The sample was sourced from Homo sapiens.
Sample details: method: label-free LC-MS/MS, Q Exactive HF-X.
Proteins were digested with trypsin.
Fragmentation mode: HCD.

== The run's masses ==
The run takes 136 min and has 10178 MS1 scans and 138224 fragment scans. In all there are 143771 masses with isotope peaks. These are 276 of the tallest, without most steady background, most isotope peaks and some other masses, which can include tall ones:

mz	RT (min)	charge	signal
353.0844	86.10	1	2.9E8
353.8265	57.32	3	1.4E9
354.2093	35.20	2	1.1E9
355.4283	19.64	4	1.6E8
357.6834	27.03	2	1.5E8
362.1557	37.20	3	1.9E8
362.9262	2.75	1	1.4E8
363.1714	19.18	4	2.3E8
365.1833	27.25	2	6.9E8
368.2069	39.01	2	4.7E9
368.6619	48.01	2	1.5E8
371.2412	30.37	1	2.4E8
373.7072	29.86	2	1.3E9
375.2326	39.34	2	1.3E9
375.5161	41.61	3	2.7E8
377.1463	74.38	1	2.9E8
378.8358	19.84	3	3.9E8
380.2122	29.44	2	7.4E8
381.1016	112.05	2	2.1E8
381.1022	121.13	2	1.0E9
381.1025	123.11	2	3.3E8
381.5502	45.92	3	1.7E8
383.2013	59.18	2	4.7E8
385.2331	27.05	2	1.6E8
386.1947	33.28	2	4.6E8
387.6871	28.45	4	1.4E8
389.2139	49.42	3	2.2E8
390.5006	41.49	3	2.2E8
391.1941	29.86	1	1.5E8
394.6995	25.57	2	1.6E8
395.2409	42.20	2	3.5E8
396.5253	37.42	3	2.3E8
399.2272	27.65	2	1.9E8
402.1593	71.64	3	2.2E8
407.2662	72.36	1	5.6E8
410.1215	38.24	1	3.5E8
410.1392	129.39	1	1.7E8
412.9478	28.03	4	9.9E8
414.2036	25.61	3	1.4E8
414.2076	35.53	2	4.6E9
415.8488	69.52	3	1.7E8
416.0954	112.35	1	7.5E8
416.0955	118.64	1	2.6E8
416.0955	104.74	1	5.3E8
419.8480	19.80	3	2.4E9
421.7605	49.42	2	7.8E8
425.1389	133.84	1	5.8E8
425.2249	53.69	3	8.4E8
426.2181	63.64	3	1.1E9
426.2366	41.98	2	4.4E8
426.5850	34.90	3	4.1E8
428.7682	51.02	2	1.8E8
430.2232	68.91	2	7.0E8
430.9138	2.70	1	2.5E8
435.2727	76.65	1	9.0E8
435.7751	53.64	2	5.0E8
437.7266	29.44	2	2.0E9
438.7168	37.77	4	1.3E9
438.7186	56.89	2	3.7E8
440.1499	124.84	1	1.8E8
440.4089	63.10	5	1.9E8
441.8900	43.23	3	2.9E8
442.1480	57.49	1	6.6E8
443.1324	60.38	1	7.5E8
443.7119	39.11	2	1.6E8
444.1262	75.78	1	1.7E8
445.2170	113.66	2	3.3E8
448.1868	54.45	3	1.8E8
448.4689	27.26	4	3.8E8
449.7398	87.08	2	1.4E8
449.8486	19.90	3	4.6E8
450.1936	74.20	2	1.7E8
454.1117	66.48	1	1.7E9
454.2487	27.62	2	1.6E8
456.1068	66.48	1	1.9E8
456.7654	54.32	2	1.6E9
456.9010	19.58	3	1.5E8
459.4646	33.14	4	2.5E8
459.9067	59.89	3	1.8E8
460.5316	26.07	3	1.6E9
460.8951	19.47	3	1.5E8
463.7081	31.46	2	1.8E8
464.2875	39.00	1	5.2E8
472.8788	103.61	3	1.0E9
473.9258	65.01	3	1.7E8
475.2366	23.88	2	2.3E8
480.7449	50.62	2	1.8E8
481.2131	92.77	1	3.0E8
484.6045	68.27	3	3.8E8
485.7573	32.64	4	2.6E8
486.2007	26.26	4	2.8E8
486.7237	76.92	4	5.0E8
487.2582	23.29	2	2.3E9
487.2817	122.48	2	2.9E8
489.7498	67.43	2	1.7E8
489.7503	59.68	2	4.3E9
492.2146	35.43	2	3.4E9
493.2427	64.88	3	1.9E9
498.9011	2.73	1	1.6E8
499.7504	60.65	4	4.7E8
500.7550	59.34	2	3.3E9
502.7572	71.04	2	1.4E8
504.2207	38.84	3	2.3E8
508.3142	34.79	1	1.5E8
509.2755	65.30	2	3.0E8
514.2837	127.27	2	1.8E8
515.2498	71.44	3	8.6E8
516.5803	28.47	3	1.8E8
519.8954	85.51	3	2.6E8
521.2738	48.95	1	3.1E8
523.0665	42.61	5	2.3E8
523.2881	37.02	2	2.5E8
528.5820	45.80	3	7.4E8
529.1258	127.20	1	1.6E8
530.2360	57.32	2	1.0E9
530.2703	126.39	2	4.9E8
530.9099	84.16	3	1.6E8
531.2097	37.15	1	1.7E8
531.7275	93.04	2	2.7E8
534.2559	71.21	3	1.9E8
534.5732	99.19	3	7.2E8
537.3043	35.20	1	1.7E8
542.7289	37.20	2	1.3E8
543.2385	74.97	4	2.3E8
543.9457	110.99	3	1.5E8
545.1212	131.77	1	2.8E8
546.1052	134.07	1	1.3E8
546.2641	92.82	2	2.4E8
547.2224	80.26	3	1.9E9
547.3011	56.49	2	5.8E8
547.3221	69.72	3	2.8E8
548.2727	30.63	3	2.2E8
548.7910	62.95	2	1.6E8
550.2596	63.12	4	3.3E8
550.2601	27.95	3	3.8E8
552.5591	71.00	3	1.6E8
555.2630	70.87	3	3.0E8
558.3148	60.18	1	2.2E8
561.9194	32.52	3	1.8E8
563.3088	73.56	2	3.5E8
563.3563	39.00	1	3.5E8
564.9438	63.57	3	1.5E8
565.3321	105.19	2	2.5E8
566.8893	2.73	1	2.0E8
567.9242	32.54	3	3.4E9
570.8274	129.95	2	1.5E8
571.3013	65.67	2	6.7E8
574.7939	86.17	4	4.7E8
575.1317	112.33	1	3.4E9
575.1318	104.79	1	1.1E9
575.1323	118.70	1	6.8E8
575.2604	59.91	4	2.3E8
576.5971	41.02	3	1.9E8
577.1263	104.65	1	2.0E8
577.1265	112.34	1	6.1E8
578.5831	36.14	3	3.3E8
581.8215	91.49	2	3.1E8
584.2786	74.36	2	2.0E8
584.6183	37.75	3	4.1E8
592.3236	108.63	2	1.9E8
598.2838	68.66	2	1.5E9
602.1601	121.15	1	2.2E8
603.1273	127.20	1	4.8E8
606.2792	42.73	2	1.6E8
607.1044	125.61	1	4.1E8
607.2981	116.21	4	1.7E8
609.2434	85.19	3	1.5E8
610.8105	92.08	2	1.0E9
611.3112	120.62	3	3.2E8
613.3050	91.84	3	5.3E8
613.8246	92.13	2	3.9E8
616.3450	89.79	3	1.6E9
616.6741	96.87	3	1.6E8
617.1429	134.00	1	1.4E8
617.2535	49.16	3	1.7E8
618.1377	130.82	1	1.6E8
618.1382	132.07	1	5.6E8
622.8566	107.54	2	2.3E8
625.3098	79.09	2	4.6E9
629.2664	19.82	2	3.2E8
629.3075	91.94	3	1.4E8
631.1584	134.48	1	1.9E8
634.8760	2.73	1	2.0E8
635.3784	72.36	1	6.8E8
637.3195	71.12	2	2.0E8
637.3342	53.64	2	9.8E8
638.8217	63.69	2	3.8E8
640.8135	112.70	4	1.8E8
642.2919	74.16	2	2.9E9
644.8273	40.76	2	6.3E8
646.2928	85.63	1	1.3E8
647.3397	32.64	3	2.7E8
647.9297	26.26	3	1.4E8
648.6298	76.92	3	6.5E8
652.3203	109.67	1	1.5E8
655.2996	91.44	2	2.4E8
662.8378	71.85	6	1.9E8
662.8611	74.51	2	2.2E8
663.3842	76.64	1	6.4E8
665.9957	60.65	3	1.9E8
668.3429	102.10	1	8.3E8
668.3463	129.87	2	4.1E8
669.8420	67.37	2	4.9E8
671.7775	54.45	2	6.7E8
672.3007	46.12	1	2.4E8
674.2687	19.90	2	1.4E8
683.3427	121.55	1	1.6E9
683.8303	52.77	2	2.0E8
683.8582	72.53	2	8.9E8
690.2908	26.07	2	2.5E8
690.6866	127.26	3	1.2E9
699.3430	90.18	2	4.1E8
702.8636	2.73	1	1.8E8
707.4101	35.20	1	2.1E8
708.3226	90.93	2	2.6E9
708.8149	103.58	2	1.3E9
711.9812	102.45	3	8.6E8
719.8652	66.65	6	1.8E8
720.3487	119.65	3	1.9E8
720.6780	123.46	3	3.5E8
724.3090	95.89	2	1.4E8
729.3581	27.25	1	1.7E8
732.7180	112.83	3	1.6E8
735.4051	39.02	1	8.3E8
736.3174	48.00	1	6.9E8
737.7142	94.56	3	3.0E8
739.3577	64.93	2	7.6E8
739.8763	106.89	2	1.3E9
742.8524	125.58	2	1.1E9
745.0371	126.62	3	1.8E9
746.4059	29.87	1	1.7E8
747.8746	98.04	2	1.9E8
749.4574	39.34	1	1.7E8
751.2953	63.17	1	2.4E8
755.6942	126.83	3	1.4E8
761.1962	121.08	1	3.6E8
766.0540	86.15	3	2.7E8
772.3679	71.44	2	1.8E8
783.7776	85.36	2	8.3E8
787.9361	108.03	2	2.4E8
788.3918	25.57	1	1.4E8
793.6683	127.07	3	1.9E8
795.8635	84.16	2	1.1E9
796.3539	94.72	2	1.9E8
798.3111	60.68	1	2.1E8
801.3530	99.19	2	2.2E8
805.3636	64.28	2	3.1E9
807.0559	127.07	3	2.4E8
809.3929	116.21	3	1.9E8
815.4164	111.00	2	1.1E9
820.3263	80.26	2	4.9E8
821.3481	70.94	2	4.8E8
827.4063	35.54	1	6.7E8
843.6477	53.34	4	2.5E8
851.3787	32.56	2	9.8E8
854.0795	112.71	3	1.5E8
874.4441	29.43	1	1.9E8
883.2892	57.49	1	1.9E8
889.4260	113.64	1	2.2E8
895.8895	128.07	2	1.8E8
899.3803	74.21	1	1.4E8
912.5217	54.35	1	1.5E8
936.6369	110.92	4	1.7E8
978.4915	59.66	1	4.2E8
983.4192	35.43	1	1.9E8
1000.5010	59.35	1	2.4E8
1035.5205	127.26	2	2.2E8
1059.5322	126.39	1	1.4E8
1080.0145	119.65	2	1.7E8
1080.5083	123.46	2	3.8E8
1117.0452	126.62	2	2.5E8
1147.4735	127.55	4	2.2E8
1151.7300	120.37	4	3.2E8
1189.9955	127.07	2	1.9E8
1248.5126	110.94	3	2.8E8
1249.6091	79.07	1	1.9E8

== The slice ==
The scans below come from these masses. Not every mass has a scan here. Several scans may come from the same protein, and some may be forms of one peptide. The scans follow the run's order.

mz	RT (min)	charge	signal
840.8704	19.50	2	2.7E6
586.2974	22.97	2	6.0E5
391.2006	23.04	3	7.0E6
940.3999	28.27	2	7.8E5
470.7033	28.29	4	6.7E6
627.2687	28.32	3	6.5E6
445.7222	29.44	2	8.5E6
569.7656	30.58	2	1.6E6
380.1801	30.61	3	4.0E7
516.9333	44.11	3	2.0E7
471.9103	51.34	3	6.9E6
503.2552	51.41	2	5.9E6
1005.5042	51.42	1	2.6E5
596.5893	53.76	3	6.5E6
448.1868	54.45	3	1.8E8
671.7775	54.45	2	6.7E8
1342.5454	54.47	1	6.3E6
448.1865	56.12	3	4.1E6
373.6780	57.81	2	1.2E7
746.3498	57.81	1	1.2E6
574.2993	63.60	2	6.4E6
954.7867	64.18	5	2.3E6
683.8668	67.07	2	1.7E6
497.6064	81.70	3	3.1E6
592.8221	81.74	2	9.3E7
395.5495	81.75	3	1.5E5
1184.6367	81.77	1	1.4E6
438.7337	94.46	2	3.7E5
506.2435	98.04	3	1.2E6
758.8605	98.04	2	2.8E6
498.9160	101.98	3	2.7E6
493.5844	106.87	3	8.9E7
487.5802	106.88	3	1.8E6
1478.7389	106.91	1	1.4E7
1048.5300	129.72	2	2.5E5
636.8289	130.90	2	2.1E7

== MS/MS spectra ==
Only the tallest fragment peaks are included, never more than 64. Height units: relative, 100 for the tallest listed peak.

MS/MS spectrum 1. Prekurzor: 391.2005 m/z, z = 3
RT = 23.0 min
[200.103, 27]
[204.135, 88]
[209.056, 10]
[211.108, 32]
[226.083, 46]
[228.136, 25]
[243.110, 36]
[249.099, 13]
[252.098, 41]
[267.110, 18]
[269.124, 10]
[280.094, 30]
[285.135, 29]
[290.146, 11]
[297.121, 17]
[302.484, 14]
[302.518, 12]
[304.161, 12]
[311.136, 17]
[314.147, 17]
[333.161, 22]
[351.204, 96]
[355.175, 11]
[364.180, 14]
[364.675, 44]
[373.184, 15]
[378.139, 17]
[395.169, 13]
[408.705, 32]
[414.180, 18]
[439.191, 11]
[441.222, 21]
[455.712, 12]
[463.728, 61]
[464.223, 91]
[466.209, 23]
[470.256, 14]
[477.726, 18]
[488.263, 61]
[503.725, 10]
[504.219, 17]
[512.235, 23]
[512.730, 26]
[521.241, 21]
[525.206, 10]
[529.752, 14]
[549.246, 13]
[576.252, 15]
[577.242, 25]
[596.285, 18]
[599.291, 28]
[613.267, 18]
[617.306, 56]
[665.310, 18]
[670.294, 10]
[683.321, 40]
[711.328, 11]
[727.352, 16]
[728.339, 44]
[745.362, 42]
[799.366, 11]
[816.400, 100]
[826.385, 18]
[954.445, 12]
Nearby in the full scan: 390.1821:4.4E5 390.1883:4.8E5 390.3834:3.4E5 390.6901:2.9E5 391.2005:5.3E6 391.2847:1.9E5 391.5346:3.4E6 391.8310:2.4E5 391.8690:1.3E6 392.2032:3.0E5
Explained peaks: 204.135 (y2); 351.204 (y3); 488.263 (y4); 617.306 (y5); 745.362 (y6); 373.184 (y6^2); 816.400 (y7); 408.705 (y7^2); 529.752 (y9^2); 228.136 (b2); 470.256 (y4-H2O); 599.291 (y5-H2O); 727.352 (y6-H2O); 728.339 (y6-NH3); 364.180 (y6-H2O^2); 364.675 (y6-NH3^2); 799.366 (y7-NH3); 463.728 (y8-H2O^2); 464.223 (y8-NH3^2); 521.241 (y9-NH3^2); 211.108 (b2-NH3); 200.103 (int(QA)); 243.110 (int(NQ)); 249.099 (int(EH-H2O)); 267.110 (int(EH)); 285.135 (int(HF)); 314.147 (int(NQA)); 395.169 (int(QEH)); 414.180 (int(EHF)); 466.209 (int(AQEH))
Sequence: LNQAQEHFGK [secure]

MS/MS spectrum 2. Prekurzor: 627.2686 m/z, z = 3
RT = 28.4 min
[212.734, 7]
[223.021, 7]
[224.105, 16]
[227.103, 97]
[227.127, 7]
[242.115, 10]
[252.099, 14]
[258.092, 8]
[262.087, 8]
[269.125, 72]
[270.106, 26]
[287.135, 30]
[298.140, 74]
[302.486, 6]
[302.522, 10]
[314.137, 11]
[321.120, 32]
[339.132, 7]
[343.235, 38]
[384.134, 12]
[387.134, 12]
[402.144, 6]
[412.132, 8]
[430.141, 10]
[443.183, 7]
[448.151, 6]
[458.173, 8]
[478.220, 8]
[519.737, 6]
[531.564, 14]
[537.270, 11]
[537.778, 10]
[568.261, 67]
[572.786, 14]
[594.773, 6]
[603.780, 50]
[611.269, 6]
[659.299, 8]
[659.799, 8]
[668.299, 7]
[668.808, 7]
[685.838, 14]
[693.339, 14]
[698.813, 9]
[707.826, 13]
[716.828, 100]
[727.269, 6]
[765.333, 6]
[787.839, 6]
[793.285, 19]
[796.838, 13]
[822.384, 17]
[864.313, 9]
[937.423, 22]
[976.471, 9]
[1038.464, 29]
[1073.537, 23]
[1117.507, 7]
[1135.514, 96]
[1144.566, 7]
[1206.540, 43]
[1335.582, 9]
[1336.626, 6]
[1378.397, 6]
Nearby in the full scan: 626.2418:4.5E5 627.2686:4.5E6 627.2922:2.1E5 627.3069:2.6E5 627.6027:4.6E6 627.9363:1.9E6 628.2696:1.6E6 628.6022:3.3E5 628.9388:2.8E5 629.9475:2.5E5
Explained peaks: 343.235 (y3); 693.339 (y5); 822.384 (y6); 937.423 (y7); 1038.464 (y8); 519.737 (y8^2); 1135.514 (y9); 568.261 (y9^2); 1206.540 (y10); 603.780 (y10^2); 1335.582 (y11); 668.299 (y11^2); 716.828 (y12^2); 796.838 (y13^2); 531.564 (y13^3); 448.151 (b4); 1117.507 (y9-H2O); 594.773 (y10-H2O^2); 659.299 (y11-H2O^2); 659.799 (y11-NH3^2); 707.826 (y12-H2O^2); 787.839 (y13-H2O^2); 270.106 (b3-H2O); 430.141 (b4-H2O); 727.269 (b7-H2O); 227.103 (int(PE)); 258.092 (int(C(+57.02)P)); 262.087 (int(TC(+57.02))); 298.140 (int(PEA)); 314.137 (int(PTD)); 387.134 (int(C(+57.02)PE)); 458.173 (int(C(+57.02)PEA)); 611.269 (int(PEAPTD)); 793.285 (int(PTDEC(+119.00)K))
Sequence: EGTC(+57.02)PEAPTDEC(+119.00)KPVK [probable]

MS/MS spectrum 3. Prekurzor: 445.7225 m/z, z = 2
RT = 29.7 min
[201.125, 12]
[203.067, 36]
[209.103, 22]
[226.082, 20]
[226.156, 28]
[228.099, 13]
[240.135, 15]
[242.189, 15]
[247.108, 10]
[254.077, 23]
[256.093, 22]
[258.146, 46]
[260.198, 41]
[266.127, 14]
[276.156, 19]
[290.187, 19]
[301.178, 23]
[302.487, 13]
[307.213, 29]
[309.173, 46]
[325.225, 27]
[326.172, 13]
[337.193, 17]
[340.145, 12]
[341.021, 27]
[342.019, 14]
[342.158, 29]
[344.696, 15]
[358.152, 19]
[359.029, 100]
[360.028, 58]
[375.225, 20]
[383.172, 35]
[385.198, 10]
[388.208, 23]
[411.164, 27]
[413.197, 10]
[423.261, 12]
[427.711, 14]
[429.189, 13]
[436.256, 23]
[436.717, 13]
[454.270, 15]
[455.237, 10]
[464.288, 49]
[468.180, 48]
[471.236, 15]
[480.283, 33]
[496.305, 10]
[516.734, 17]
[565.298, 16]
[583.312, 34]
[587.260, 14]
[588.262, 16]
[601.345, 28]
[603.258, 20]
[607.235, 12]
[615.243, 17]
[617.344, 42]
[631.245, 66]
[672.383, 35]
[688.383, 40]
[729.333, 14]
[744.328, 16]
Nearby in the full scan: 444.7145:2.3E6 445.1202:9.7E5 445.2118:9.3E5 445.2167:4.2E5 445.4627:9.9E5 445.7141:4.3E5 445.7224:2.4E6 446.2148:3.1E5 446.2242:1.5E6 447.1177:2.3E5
Explained peaks: -
Sequence: no reliable match

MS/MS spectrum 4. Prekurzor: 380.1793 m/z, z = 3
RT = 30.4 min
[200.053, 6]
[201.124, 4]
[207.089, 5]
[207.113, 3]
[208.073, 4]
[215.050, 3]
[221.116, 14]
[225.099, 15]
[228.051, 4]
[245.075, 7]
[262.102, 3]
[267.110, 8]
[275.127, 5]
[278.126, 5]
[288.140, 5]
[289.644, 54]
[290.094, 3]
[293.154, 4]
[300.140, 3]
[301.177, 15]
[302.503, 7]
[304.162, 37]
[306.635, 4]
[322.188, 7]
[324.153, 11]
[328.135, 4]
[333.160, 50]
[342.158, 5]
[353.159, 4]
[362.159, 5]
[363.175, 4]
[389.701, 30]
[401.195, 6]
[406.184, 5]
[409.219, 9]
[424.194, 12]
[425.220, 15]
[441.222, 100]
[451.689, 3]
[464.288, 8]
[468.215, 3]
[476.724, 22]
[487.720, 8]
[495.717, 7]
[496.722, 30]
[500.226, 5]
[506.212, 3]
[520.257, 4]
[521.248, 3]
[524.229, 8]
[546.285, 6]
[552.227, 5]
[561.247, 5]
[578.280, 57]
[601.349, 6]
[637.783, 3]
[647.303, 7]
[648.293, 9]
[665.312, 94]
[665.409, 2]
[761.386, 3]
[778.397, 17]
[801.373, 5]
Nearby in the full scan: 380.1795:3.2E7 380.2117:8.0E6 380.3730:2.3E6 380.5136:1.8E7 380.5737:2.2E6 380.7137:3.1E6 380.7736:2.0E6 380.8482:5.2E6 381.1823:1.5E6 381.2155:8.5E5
Explained peaks: 304.162 (y2); 441.222 (y3); 221.116 (y3^2); 578.280 (y4); 289.644 (y4^2); 665.312 (y5); 333.160 (y5^2); 778.397 (y6); 389.701 (y6^2); 425.220 (y7^2); 476.724 (y8^2); 290.094 (b2); 561.247 (b5); 424.194 (y3-NH3); 647.303 (y5-H2O); 324.153 (y5-H2O^2); 468.215 (y8-NH3^2); 262.102 (a2); 201.124 (int(LS)); 207.089 (int(SH-H2O)); 225.099 (int(SH)); 267.110 (int(HE)); 275.127 (int(HH)); 288.140 (int(CAL)); 362.159 (int(SHH)); 409.219 (int(ALSH))
Sequence: WCALSHHER [secure]

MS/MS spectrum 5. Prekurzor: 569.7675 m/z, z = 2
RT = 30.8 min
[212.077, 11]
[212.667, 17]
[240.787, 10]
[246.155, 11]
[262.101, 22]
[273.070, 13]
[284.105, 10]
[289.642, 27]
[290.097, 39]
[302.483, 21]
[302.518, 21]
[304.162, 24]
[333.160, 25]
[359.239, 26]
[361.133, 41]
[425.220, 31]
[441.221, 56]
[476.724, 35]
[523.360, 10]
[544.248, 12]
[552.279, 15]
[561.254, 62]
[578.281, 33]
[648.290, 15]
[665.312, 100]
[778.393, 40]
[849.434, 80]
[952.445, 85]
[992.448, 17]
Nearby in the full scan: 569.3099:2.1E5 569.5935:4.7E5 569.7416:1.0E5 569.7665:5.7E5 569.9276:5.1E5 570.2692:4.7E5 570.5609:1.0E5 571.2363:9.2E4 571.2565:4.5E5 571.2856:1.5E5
Same neutral mass as scan 4, in a different charge state and at about the same time. Recurring here: that scan's y3, y4, y4^2, y5, y5^2, y6, y7^2 and y8^2.
Explained peaks: 304.162 (y2); 441.221 (y3); 578.281 (y4); 289.642 (y4^2); 665.312 (y5); 333.160 (y5^2); 778.393 (y6); 849.434 (y7); 425.220 (y7^2); 952.445 (y8); 476.724 (y8^2); 290.097 (b2); 361.133 (b3); 561.254 (b5); 648.290 (y5-NH3); 262.101 (a2)
Sequence: WCALSHHER [secure]

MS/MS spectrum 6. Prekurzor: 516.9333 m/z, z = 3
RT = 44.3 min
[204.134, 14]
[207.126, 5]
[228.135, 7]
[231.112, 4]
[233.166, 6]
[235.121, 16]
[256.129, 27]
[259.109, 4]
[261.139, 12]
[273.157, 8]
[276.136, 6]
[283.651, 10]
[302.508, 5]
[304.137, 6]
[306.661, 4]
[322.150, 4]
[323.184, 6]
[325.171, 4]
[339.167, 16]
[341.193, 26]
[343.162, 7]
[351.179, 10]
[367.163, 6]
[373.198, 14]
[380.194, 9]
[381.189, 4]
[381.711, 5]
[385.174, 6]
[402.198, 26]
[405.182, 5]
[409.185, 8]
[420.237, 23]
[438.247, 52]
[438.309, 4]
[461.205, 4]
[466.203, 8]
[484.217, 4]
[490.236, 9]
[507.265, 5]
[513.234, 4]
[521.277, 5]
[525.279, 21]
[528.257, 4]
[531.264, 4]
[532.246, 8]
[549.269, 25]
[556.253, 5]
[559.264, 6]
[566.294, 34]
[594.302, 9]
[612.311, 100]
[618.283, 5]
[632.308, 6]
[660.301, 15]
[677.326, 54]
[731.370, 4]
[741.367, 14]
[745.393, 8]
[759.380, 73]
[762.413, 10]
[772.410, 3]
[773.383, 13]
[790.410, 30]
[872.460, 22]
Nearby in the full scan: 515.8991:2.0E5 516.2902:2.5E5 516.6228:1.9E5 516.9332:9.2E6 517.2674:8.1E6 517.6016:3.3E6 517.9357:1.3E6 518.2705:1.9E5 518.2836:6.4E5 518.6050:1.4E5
Explained peaks: 204.134 (y2); 341.193 (y3); 438.247 (y4); 525.279 (y5); 612.311 (y6); 306.661 (y6^2); 759.380 (y7); 380.194 (y7^2); 872.460 (y8); 273.157 (b2); 402.198 (b3); 549.269 (b4); 677.326 (b5); 339.167 (b5^2); 790.410 (b6); 323.184 (y3-H2O); 420.237 (y4-H2O); 507.265 (y5-H2O); 594.302 (y6-H2O); 741.367 (y7-H2O); 256.129 (b2-NH3); 385.174 (b3-NH3); 532.246 (b4-NH3); 660.301 (b5-NH3); 773.383 (b6-NH3); 521.277 (a4); 762.413 (a6); 207.126 (int(PH-CO)); 235.121 (int(PH)); 276.136 (int(FQ)); 322.150 (int(SPH)); 409.185 (int(SSPH))
Sequence: SK(+57.02)EFQLFSSPHGK [favoured]

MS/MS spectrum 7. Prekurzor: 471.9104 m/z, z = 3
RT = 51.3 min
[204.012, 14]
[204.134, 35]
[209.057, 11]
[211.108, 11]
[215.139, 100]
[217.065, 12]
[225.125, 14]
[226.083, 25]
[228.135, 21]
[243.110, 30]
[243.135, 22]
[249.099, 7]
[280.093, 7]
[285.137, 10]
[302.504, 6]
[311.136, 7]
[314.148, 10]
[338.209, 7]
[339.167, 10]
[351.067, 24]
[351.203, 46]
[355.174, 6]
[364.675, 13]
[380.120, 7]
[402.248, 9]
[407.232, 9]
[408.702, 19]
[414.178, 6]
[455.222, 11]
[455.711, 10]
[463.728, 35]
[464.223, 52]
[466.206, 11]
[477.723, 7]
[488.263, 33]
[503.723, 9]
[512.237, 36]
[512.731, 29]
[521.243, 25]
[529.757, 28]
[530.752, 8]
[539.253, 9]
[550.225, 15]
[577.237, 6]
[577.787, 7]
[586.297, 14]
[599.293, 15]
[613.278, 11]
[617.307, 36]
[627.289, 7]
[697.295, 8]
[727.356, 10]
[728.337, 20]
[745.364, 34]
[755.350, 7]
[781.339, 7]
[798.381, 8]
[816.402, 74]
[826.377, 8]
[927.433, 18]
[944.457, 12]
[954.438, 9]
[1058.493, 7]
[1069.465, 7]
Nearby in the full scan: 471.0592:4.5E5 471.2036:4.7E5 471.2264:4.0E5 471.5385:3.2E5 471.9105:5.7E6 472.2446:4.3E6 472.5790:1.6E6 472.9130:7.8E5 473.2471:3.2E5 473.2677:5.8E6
Compared with scan 1, this peptide measures about 242.13 Da heavier. The peaks in common include scan 1's y2, y3, y4, y5, y6, y7, y7^2 and y9^2.
Explained peaks: 204.134 (y2); 351.203 (y3); 488.263 (y4); 617.307 (y5); 745.364 (y6); 816.402 (y7); 408.702 (y7^2); 944.457 (y8); 1058.493 (y9); 529.757 (y9^2); 586.297 (y10^2); 243.135 (b2); 599.293 (y5-H2O); 727.356 (y6-H2O); 728.337 (y6-NH3); 364.675 (y6-NH3^2); 798.381 (y7-H2O); 927.433 (y8-NH3); 463.728 (y8-H2O^2); 464.223 (y8-NH3^2); 521.243 (y9-NH3^2); 577.787 (y10-NH3^2); 225.125 (b2-H2O); 338.209 (b3-H2O); 215.139 (a2); 228.135 (int(LN)); 243.110 (int(NQ)); 285.137 (int(HF)); 314.148 (int(NQA)); 414.178 (int(EHF)); 466.206 (int(AQEH))
Sequence: ELLNQAQEHFGK [secure]

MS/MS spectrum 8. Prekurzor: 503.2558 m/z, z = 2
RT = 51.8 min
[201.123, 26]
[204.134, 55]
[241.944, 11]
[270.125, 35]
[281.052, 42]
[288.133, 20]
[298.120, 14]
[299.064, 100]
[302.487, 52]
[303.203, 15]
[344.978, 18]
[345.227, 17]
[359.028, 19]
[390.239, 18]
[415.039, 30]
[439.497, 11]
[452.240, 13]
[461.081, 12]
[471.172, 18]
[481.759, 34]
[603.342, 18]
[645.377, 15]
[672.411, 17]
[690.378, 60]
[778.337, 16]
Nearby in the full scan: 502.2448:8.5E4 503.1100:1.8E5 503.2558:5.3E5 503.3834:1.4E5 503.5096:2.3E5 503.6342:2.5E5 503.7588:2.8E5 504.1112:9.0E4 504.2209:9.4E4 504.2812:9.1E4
Explained peaks: 204.134 (y2); 303.203 (y3); 390.239 (y4); 603.342 (y6); 690.378 (y7); 298.120 (b2-H2O); 288.133 (a2)
Sequence: EWSVNSVGK [secure]

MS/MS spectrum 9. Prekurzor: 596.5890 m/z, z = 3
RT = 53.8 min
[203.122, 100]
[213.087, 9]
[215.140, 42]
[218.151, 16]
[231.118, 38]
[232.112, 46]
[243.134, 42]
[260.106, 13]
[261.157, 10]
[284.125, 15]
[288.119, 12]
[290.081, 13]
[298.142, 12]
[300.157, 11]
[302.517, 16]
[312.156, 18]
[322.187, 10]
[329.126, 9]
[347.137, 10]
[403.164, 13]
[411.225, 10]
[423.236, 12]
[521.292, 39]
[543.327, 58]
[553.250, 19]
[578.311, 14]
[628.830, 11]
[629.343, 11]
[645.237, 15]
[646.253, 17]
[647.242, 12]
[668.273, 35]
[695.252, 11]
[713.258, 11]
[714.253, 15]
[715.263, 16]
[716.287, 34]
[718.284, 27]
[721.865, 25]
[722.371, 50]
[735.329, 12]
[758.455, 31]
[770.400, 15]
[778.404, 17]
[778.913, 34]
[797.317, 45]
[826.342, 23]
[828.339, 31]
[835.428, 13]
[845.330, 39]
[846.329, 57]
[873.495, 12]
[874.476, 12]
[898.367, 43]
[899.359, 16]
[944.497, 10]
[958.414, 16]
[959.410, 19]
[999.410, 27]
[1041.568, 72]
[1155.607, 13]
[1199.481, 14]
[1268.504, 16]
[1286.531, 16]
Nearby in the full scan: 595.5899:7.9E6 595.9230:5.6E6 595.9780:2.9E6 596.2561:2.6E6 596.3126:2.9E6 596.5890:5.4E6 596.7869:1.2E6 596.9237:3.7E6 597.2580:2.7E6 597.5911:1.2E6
Explained peaks: 218.151 (y2); 553.250 (y4); 668.273 (y5); 797.317 (y6); 898.367 (y7); 999.410 (y8); 1199.481 (y10); 1286.531 (y11); 243.134 (b2); 403.164 (b3); 1268.504 (y11-H2O); 215.140 (a2); 288.119 (int(SAE)); 329.126 (int(C(+57.02)VS-H2O)); 347.137 (int(C(+57.02)VS))
Sequence: IEC(+57.02)VSAETTEDC(+119.00)IAK [probable]

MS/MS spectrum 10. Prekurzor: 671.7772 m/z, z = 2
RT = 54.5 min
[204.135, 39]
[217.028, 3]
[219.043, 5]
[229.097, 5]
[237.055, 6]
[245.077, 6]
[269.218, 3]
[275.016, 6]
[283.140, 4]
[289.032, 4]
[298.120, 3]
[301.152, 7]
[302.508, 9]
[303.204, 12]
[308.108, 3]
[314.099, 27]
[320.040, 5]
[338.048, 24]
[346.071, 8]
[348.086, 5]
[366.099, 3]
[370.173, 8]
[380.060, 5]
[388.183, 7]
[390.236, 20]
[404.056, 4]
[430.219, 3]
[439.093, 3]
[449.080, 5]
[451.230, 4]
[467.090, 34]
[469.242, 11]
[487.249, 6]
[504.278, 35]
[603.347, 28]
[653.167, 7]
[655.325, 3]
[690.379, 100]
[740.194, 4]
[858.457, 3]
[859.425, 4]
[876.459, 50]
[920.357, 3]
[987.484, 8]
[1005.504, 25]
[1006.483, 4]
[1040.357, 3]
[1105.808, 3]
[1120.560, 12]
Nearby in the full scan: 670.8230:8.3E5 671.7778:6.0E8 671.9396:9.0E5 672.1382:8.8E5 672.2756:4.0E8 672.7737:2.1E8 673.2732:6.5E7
Relative to scan 8, the neutral mass is about 337.04 Da heavier. Recurring here: that scan's y2, y3, y4, y6 and y7.
Explained peaks: 204.135 (y2); 303.204 (y3); 390.236 (y4); 504.278 (y5); 603.347 (y6); 690.379 (y7); 876.459 (y8); 1005.504 (y9); 338.048 (b2); 467.090 (b3); 653.167 (b4); 487.249 (y5-NH3); 859.425 (y8-NH3); 430.219 (y8-NH3^2); 987.484 (y9-H2O); 320.040 (b2-H2O); 449.080 (b3-H2O); 439.093 (a3); 245.077 (int(DE)); 283.140 (int(SVN-H2O)); 301.152 (int(SVN)); 388.183 (int(SVNS))
Sequence: C(+119.00)DEWSVNSVGK [probable]

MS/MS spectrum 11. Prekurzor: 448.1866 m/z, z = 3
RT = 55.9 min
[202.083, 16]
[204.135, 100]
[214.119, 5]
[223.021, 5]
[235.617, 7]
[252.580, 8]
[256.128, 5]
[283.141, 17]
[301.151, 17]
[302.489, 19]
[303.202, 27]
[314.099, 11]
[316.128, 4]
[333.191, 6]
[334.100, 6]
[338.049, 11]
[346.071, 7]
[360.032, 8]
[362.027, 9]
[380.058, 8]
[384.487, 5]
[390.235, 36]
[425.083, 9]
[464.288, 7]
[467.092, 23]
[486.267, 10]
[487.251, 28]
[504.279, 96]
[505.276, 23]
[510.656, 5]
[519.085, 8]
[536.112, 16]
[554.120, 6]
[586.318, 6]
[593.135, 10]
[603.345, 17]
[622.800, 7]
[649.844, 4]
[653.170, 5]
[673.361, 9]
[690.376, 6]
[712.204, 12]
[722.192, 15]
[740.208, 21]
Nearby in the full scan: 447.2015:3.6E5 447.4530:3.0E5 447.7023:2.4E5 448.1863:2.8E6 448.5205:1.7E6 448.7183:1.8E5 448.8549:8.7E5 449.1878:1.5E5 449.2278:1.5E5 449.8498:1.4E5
Same neutral mass as scan 10, at another charge. Shared peaks include that scan's b3, b4, y2, y3, y4, y5, y6 and y7.
Explained peaks: 204.135 (y2); 303.202 (y3); 390.235 (y4); 504.279 (y5); 603.345 (y6); 690.376 (y7); 338.049 (b2); 467.092 (b3); 653.170 (b4); 740.208 (b5); 486.267 (y5-H2O); 487.251 (y5-NH3); 586.318 (y6-NH3); 673.361 (y7-NH3); 722.192 (b5-H2O); 712.204 (a5); 202.083 (int(NS)); 214.119 (int(VN)); 283.141 (int(SVN-H2O)); 301.151 (int(SVN)); 316.128 (int(EW))
Sequence: C(+119.00)DEWSVNSVGK [probable]

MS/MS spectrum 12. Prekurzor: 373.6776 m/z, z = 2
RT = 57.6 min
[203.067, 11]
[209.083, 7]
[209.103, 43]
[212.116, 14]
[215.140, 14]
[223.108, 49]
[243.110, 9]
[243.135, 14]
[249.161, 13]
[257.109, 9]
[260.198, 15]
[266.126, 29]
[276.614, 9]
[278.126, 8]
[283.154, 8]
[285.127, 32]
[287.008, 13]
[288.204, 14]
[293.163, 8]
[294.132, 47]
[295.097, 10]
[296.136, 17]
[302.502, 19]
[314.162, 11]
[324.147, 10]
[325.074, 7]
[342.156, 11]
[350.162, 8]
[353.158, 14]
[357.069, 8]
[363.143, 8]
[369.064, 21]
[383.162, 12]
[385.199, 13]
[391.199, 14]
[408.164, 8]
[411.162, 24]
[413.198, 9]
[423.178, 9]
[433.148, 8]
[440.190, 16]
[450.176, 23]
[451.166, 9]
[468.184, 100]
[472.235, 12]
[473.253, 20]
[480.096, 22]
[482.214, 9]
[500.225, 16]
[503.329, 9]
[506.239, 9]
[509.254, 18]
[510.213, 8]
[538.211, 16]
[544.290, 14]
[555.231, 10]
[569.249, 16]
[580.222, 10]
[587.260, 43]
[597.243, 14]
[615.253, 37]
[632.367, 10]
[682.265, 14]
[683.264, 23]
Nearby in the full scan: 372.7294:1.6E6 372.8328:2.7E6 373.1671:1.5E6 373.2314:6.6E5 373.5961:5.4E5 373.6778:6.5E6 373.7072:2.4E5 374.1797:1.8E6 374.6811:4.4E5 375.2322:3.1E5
Explained peaks: 473.253 (y4); 544.290 (y5); 203.067 (b2); 411.162 (b4); 468.184 (b5); 615.253 (b6); 450.176 (b5-H2O); 597.243 (b6-H2O); 440.190 (a5); 587.260 (a6); 266.126 (int(AHG)); 278.126 (int(SAH-H2O)); 296.136 (int(SAH)); 342.156 (int(HGF)); 353.158 (int(SAHG))
Sequence: DSAHGFL [secure]

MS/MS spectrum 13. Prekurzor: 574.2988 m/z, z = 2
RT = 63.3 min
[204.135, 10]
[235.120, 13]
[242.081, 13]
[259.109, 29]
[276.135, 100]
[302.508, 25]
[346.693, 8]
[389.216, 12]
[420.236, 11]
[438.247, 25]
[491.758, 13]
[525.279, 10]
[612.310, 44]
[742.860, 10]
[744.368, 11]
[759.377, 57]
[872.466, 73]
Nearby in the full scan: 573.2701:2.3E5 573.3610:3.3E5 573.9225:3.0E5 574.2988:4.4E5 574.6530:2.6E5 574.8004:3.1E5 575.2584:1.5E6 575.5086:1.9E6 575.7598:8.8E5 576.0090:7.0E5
Explained peaks: 204.135 (y2); 438.247 (y4); 525.279 (y5); 612.310 (y6); 759.377 (y7); 872.466 (y8); 276.135 (b2); 389.216 (b3); 420.236 (y4-H2O); 491.758 (y9-H2O^2); 259.109 (b2-NH3); 235.120 (int(PH))
Sequence: FQLFSSPHGK [secure]

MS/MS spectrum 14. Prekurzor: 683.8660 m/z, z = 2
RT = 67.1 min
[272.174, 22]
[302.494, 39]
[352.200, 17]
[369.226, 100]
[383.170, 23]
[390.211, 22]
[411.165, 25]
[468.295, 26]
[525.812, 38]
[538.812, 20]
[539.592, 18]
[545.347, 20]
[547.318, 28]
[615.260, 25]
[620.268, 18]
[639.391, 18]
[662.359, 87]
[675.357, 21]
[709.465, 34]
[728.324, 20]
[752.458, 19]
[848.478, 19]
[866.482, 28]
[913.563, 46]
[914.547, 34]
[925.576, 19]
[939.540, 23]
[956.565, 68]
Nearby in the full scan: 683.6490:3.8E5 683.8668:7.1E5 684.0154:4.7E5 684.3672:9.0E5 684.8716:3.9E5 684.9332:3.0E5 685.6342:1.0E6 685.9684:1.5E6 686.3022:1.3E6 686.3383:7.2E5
Explained peaks: 272.174 (y2); 369.226 (y3); 468.295 (y4); 639.391 (y5); 956.565 (y8); 547.318 (y9^2); 411.165 (b4); 615.260 (b6); 352.200 (y3-NH3); 939.540 (y8-NH3); 538.812 (y9-NH3^2); 383.170 (a4); 675.357 (parent-NH3^2)
Sequence: DSAHGFLK(+43.01)VPPR [probable]

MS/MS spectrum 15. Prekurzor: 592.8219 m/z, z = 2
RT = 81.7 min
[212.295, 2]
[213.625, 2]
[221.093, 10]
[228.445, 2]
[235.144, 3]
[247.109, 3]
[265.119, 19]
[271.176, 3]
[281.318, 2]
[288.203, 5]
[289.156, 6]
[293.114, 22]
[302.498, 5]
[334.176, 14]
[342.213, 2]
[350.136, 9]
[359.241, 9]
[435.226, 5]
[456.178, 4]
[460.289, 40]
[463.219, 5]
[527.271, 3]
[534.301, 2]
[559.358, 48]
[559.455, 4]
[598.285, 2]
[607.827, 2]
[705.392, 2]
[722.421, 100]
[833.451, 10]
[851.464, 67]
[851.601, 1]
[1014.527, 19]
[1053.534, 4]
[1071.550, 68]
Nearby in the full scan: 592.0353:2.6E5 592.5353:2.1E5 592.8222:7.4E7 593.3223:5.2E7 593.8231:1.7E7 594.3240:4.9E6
Explained peaks: 288.203 (y2); 359.241 (y3); 460.289 (y4); 559.358 (y5); 722.421 (y6); 851.464 (y7); 1014.527 (y8); 1071.550 (y9); 334.176 (b3); 463.219 (b4); 271.176 (y2-NH3); 342.213 (y3-NH3); 705.392 (y6-NH3); 833.451 (y7-H2O); 1053.534 (y9-H2O); 527.271 (y9-H2O^2); 435.226 (a4); 221.093 (int(GY)); 265.119 (int(YE-CO)); 293.114 (int(YE)); 350.136 (int(GYE)); 456.178 (int(YEY))
Sequence: LGYEYVTAIR [secure]

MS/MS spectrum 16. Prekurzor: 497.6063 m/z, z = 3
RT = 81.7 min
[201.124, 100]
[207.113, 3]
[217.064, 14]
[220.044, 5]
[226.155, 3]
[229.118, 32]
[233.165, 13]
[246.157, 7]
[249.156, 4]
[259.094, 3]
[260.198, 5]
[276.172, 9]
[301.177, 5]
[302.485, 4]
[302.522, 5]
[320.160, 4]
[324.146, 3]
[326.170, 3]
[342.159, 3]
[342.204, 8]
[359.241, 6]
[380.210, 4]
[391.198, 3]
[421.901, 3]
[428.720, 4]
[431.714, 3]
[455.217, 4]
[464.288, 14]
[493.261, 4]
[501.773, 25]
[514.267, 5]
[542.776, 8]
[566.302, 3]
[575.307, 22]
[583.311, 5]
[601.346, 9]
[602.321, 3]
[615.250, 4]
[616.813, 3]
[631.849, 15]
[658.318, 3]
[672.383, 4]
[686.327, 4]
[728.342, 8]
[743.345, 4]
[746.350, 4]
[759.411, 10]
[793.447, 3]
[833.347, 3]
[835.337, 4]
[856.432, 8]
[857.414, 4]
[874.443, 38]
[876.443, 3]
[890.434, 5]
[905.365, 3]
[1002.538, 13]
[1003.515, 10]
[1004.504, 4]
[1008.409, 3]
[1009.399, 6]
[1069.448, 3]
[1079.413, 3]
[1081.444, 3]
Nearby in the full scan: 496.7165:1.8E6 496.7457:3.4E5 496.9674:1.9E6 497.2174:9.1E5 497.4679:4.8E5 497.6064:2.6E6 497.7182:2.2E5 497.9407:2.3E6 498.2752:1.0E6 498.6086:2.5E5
Explained peaks: 260.198 (y2); 464.288 (y4); 601.346 (y5); 301.177 (y5^2); 672.383 (y6); 759.411 (y7); 380.210 (y7^2); 874.443 (y8); 1002.538 (y9); 501.773 (y9^2); 575.307 (y10^2); 631.849 (y11^2); 229.118 (b2); 342.204 (b3); 514.267 (b9^2); 542.776 (b10^2); 856.432 (y8-H2O); 857.414 (y8-NH3); 428.720 (y8-H2O^2); 493.261 (y9-NH3^2); 566.302 (y10-H2O^2); 201.124 (a2); 276.172 (int(FK)); 342.159 (int(HGF)); 391.198 (int(FKD))
Sequence: DLLFKDSAHGFLK [secure]

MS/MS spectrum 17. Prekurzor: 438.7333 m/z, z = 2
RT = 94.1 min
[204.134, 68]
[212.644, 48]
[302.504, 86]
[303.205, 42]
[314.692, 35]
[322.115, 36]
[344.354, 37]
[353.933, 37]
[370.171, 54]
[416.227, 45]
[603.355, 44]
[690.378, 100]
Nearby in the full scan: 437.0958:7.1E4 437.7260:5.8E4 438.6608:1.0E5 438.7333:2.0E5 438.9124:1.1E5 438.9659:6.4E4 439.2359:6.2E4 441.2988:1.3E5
Against scan 8, the neutral mass is about 129.05 Da lighter. Recurring here: that scan's y2, y3, y6 and y7.
Explained peaks: 204.134 (y2); 303.205 (y3); 603.355 (y6); 690.378 (y7)
Sequence: WSVNSVGK [secure]

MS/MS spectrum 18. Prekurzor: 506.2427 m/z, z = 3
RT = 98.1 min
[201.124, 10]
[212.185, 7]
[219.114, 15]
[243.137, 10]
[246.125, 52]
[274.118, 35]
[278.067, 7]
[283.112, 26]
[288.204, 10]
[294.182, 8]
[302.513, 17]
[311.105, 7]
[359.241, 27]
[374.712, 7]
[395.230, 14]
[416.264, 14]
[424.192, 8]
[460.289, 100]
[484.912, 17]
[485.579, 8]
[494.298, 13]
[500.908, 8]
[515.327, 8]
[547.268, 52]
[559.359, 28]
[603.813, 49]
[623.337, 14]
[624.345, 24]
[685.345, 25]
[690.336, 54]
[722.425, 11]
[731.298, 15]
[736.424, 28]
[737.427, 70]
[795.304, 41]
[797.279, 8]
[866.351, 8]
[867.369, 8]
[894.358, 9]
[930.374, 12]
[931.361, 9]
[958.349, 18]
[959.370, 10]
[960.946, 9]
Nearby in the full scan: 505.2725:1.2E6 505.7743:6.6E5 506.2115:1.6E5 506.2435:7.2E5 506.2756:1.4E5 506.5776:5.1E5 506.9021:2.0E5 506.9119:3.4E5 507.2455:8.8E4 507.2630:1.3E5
Compared with scan 15, this peptide measures about 332.08 Da heavier. Recurring here: that scan's y2, y3, y4, y5 and y6. Moved by the same mass: that scan's b4 to 795.304 (b6 here).
Explained peaks: 288.204 (y2); 359.241 (y3); 460.289 (y4); 559.359 (y5); 722.425 (y6); 547.268 (y9^2); 603.813 (y10^2); 685.345 (y11^2); 311.105 (b2); 424.192 (b3); 795.304 (b6); 283.112 (a2); 484.912 (parent-CH4SO^3); 201.124 (int(VT))
Sequence: M(+15.99)YLGYEYVTAIR plus a sodium ion in place of a proton (+21.982 Da), site not determined [probable]

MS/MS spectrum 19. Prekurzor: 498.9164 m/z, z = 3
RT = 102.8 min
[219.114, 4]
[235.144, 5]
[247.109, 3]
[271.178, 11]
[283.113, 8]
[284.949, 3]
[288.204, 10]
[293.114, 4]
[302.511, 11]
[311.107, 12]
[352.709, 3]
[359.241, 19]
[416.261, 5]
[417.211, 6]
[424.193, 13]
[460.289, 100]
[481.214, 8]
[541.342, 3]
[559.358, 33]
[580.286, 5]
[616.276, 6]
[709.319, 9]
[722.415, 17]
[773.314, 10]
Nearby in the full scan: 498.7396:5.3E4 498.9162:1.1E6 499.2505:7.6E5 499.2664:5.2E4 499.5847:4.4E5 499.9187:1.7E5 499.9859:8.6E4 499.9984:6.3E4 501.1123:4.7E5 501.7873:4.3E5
Compared with scan 18, the neutral mass is about 21.98 Da lighter. Recurring here: scan 18's b2, b3, y2, y3, y4, y5 and y6. Moved by the same mass: scan 18's b6 to 773.314.
Explained peaks: 288.204 (y2); 359.241 (y3); 460.289 (y4); 559.358 (y5); 722.415 (y6); 311.107 (b2); 424.193 (b3); 481.214 (b4); 773.314 (b6); 271.178 (y2-NH3); 541.342 (y5-H2O); 352.709 (y6-H2O^2); 247.109 (b2-CH4SO); 709.319 (b6-CH4SO); 283.113 (a2); 293.114 (int(YE))
Sequence: M(+15.99)YLGYEYVTAIR [secure]

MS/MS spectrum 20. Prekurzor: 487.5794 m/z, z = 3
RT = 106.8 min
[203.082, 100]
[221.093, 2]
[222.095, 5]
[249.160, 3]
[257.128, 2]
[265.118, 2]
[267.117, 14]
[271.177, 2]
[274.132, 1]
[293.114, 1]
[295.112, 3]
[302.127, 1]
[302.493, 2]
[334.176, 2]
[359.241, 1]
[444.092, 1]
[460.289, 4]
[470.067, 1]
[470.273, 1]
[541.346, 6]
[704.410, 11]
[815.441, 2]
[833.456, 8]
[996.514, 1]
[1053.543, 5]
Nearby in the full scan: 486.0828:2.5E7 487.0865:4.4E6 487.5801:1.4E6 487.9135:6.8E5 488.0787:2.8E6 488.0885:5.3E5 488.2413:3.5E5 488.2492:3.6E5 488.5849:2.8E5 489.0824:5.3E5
Explained peaks: 359.241 (y3); 541.346 (y5); 271.177 (y5^2); 704.410 (y6); 833.456 (y7); 996.514 (y8); 1053.543 (y9); 295.112 (b2); 815.441 (y7-H2O); 267.117 (a2); 334.176 (int(YLG))
Sequence: MYLGYEYVT(-18.01)AIR [uncertain]

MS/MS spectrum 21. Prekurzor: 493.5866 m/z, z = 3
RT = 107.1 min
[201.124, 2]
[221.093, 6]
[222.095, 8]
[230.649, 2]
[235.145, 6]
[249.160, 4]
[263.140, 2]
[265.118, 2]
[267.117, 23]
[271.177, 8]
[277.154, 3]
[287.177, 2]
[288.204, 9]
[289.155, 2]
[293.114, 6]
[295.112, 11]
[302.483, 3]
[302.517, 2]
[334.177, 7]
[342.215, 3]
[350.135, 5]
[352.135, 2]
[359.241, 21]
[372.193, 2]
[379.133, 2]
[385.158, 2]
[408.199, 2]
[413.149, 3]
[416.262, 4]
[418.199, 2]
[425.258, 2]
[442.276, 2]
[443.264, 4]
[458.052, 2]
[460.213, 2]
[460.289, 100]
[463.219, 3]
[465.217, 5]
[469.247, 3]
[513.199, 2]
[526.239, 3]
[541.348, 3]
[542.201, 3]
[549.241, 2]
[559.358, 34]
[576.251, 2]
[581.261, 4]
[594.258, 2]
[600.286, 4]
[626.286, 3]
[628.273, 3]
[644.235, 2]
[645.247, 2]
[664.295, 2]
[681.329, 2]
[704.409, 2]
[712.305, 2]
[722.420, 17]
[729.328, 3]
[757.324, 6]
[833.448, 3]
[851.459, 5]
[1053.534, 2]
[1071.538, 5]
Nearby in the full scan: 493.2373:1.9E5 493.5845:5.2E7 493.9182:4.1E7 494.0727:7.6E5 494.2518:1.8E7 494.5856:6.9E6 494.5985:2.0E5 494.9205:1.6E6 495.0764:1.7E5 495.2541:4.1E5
Compared with scan 19, the neutral mass is about 15.99 Da lighter. Shared peaks include that scan's y2, y3, y4, y5 and y6. Moved by the same mass: scan 19's b2 to 295.112, b3 to 408.199, b4 to 465.217, b6 to 757.324.
Explained peaks: 288.204 (y2); 359.241 (y3); 460.289 (y4); 230.649 (y4^2); 559.358 (y5); 722.420 (y6); 851.459 (y7); 295.112 (b2); 408.199 (b3); 465.217 (b4); 757.324 (b6); 271.177 (y2-NH3); 342.215 (y3-NH3); 442.276 (y4-H2O); 443.264 (y4-NH3); 541.348 (y5-H2O); 704.409 (y6-H2O); 833.448 (y7-H2O); 1053.534 (y9-H2O); 267.117 (a2); 729.328 (a6); 201.124 (int(VT)); 221.093 (int(GY)); 235.145 (int(YV-CO)); 249.160 (int(YL-CO)); 263.140 (int(YV)); 265.118 (int(YE-CO)); 277.154 (int(YL)); 293.114 (int(YE)); 334.177 (int(YLG)); 350.135 (int(GYE)); 463.219 (int(LGYE)); 513.199 (int(GYEY))
Sequence: MYLGYEYVTAIR [secure]

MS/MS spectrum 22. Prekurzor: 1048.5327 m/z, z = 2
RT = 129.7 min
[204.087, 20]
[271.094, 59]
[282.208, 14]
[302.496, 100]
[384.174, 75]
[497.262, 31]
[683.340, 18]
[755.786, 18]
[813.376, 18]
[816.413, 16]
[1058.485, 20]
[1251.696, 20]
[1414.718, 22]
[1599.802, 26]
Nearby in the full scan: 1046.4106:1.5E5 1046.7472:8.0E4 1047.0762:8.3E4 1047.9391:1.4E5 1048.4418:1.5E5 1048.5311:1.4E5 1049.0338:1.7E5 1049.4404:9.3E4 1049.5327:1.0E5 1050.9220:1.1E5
Explained peaks: 816.413 (y7); 1058.485 (y9); 1599.802 (y13); 271.094 (b2); 384.174 (b3); 497.262 (b4); 683.340 (b5)
Sequence: (+26.02)-EDLIWELLNQAQEHFGK [uncertain]

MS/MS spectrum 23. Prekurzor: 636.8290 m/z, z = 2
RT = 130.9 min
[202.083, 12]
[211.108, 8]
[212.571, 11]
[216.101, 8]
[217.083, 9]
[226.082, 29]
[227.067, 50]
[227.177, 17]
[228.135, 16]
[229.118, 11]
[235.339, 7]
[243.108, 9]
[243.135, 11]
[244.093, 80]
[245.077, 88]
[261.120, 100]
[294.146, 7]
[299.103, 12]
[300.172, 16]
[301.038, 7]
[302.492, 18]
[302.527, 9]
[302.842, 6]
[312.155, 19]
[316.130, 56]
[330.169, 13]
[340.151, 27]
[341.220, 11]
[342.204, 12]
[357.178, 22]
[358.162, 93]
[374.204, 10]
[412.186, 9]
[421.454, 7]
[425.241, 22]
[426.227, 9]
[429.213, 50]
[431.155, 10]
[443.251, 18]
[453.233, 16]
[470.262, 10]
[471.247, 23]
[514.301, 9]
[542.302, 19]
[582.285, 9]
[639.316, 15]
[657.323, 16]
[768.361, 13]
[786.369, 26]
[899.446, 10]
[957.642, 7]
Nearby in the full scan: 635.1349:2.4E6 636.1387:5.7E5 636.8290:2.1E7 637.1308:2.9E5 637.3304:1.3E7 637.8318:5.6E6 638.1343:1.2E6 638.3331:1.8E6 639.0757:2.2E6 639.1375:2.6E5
Explained peaks: 261.120 (y2); 374.204 (y3); 245.077 (b2); 358.162 (b3); 471.247 (b4); 657.323 (b5); 786.369 (b6); 899.446 (b7); 243.108 (y2-H2O); 244.093 (y2-NH3); 357.178 (y3-NH3); 470.262 (y4-NH3); 227.067 (b2-H2O); 340.151 (b3-H2O); 453.233 (b4-H2O); 639.316 (b5-H2O); 768.361 (b6-H2O); 217.083 (a2); 330.169 (a3); 443.251 (a4); 227.177 (int(LI)); 228.135 (int(LN)); 229.118 (int(DL)); 243.135 (int(EL)); 300.172 (int(IW)); 316.130 (int(WE)); 341.220 (int(LLN)); 342.204 (int(DLI)); 429.213 (int(IWE)); 542.302 (int(LIWE))
Sequence: EDLIWELLNQ [secure]

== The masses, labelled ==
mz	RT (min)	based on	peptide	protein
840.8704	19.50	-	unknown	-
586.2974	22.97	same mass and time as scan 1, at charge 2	LNQAQEHFGK	TF
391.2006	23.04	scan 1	LNQAQEHFGK	TF
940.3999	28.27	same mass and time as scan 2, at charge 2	EGTC(+57.02)PEAPTDEC(+119.00)KPVK	TF
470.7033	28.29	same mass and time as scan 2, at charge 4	EGTC(+57.02)PEAPTDEC(+119.00)KPVK	TF
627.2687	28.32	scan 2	EGTC(+57.02)PEAPTDEC(+119.00)KPVK	TF
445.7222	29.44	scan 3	unknown	-
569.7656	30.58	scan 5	WCALSHHER	TF
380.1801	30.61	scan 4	WCALSHHER	TF
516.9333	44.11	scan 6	SK(+57.02)EFQLFSSPHGK (uncertain)	TF, if the peptide is right
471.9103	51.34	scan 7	ELLNQAQEHFGK	TF
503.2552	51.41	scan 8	EWSVNSVGK	TF
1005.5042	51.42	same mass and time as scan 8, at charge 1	EWSVNSVGK	TF
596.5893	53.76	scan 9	IEC(+57.02)VSAETTEDC(+119.00)IAK	TF
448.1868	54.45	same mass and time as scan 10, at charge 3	C(+119.00)DEWSVNSVGK	TF
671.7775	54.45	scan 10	C(+119.00)DEWSVNSVGK	TF
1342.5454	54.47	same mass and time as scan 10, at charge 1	C(+119.00)DEWSVNSVGK	TF
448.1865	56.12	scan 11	C(+119.00)DEWSVNSVGK	TF
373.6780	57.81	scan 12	DSAHGFL	TF
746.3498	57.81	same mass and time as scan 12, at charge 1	DSAHGFL	TF
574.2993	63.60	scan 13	FQLFSSPHGK	TF
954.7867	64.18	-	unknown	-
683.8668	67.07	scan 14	DSAHGFLK(+43.01)VPPR	TF
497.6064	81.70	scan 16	DLLFKDSAHGFLK	TF
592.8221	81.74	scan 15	LGYEYVTAIR	TF
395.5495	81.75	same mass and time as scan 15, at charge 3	LGYEYVTAIR	TF
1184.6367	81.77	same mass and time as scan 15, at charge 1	LGYEYVTAIR	TF
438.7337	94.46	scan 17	WSVNSVGK	TF
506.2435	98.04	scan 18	M(+15.99)YLGYEYVTAIR, carrying a sodium ion in place of a proton (+21.982 Da) at an undetermined site	TF
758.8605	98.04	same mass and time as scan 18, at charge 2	M(+15.99)YLGYEYVTAIR, carrying a sodium ion in place of a proton (+21.982 Da) at an undetermined site	TF
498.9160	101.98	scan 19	M(+15.99)YLGYEYVTAIR	TF
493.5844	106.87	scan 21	MYLGYEYVTAIR	TF
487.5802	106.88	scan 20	MYLGYEYVT(-18.01)AIR (uncertain)	TF, if the peptide is right
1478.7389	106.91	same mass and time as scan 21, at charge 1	MYLGYEYVTAIR	TF
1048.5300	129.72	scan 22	(+26.02)-EDLIWELLNQAQEHFGK (only a guess)	TF, if the peptide is right
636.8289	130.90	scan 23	EDLIWELLNQ	TF

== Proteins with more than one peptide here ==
- Scans 1, 2, 4, 5, 7, 8, 9, 10, 11, 12, 13, 14, 15, 16, 17, 18, 19, 21 and 23: 15 peptides of Serotransferrin (TF, P02787). These scans cover residues 279-295, 301-327, 332-343, 347-371 and 374-399 of its 698 residues. Scans 6, 20 and 22 may belong here too.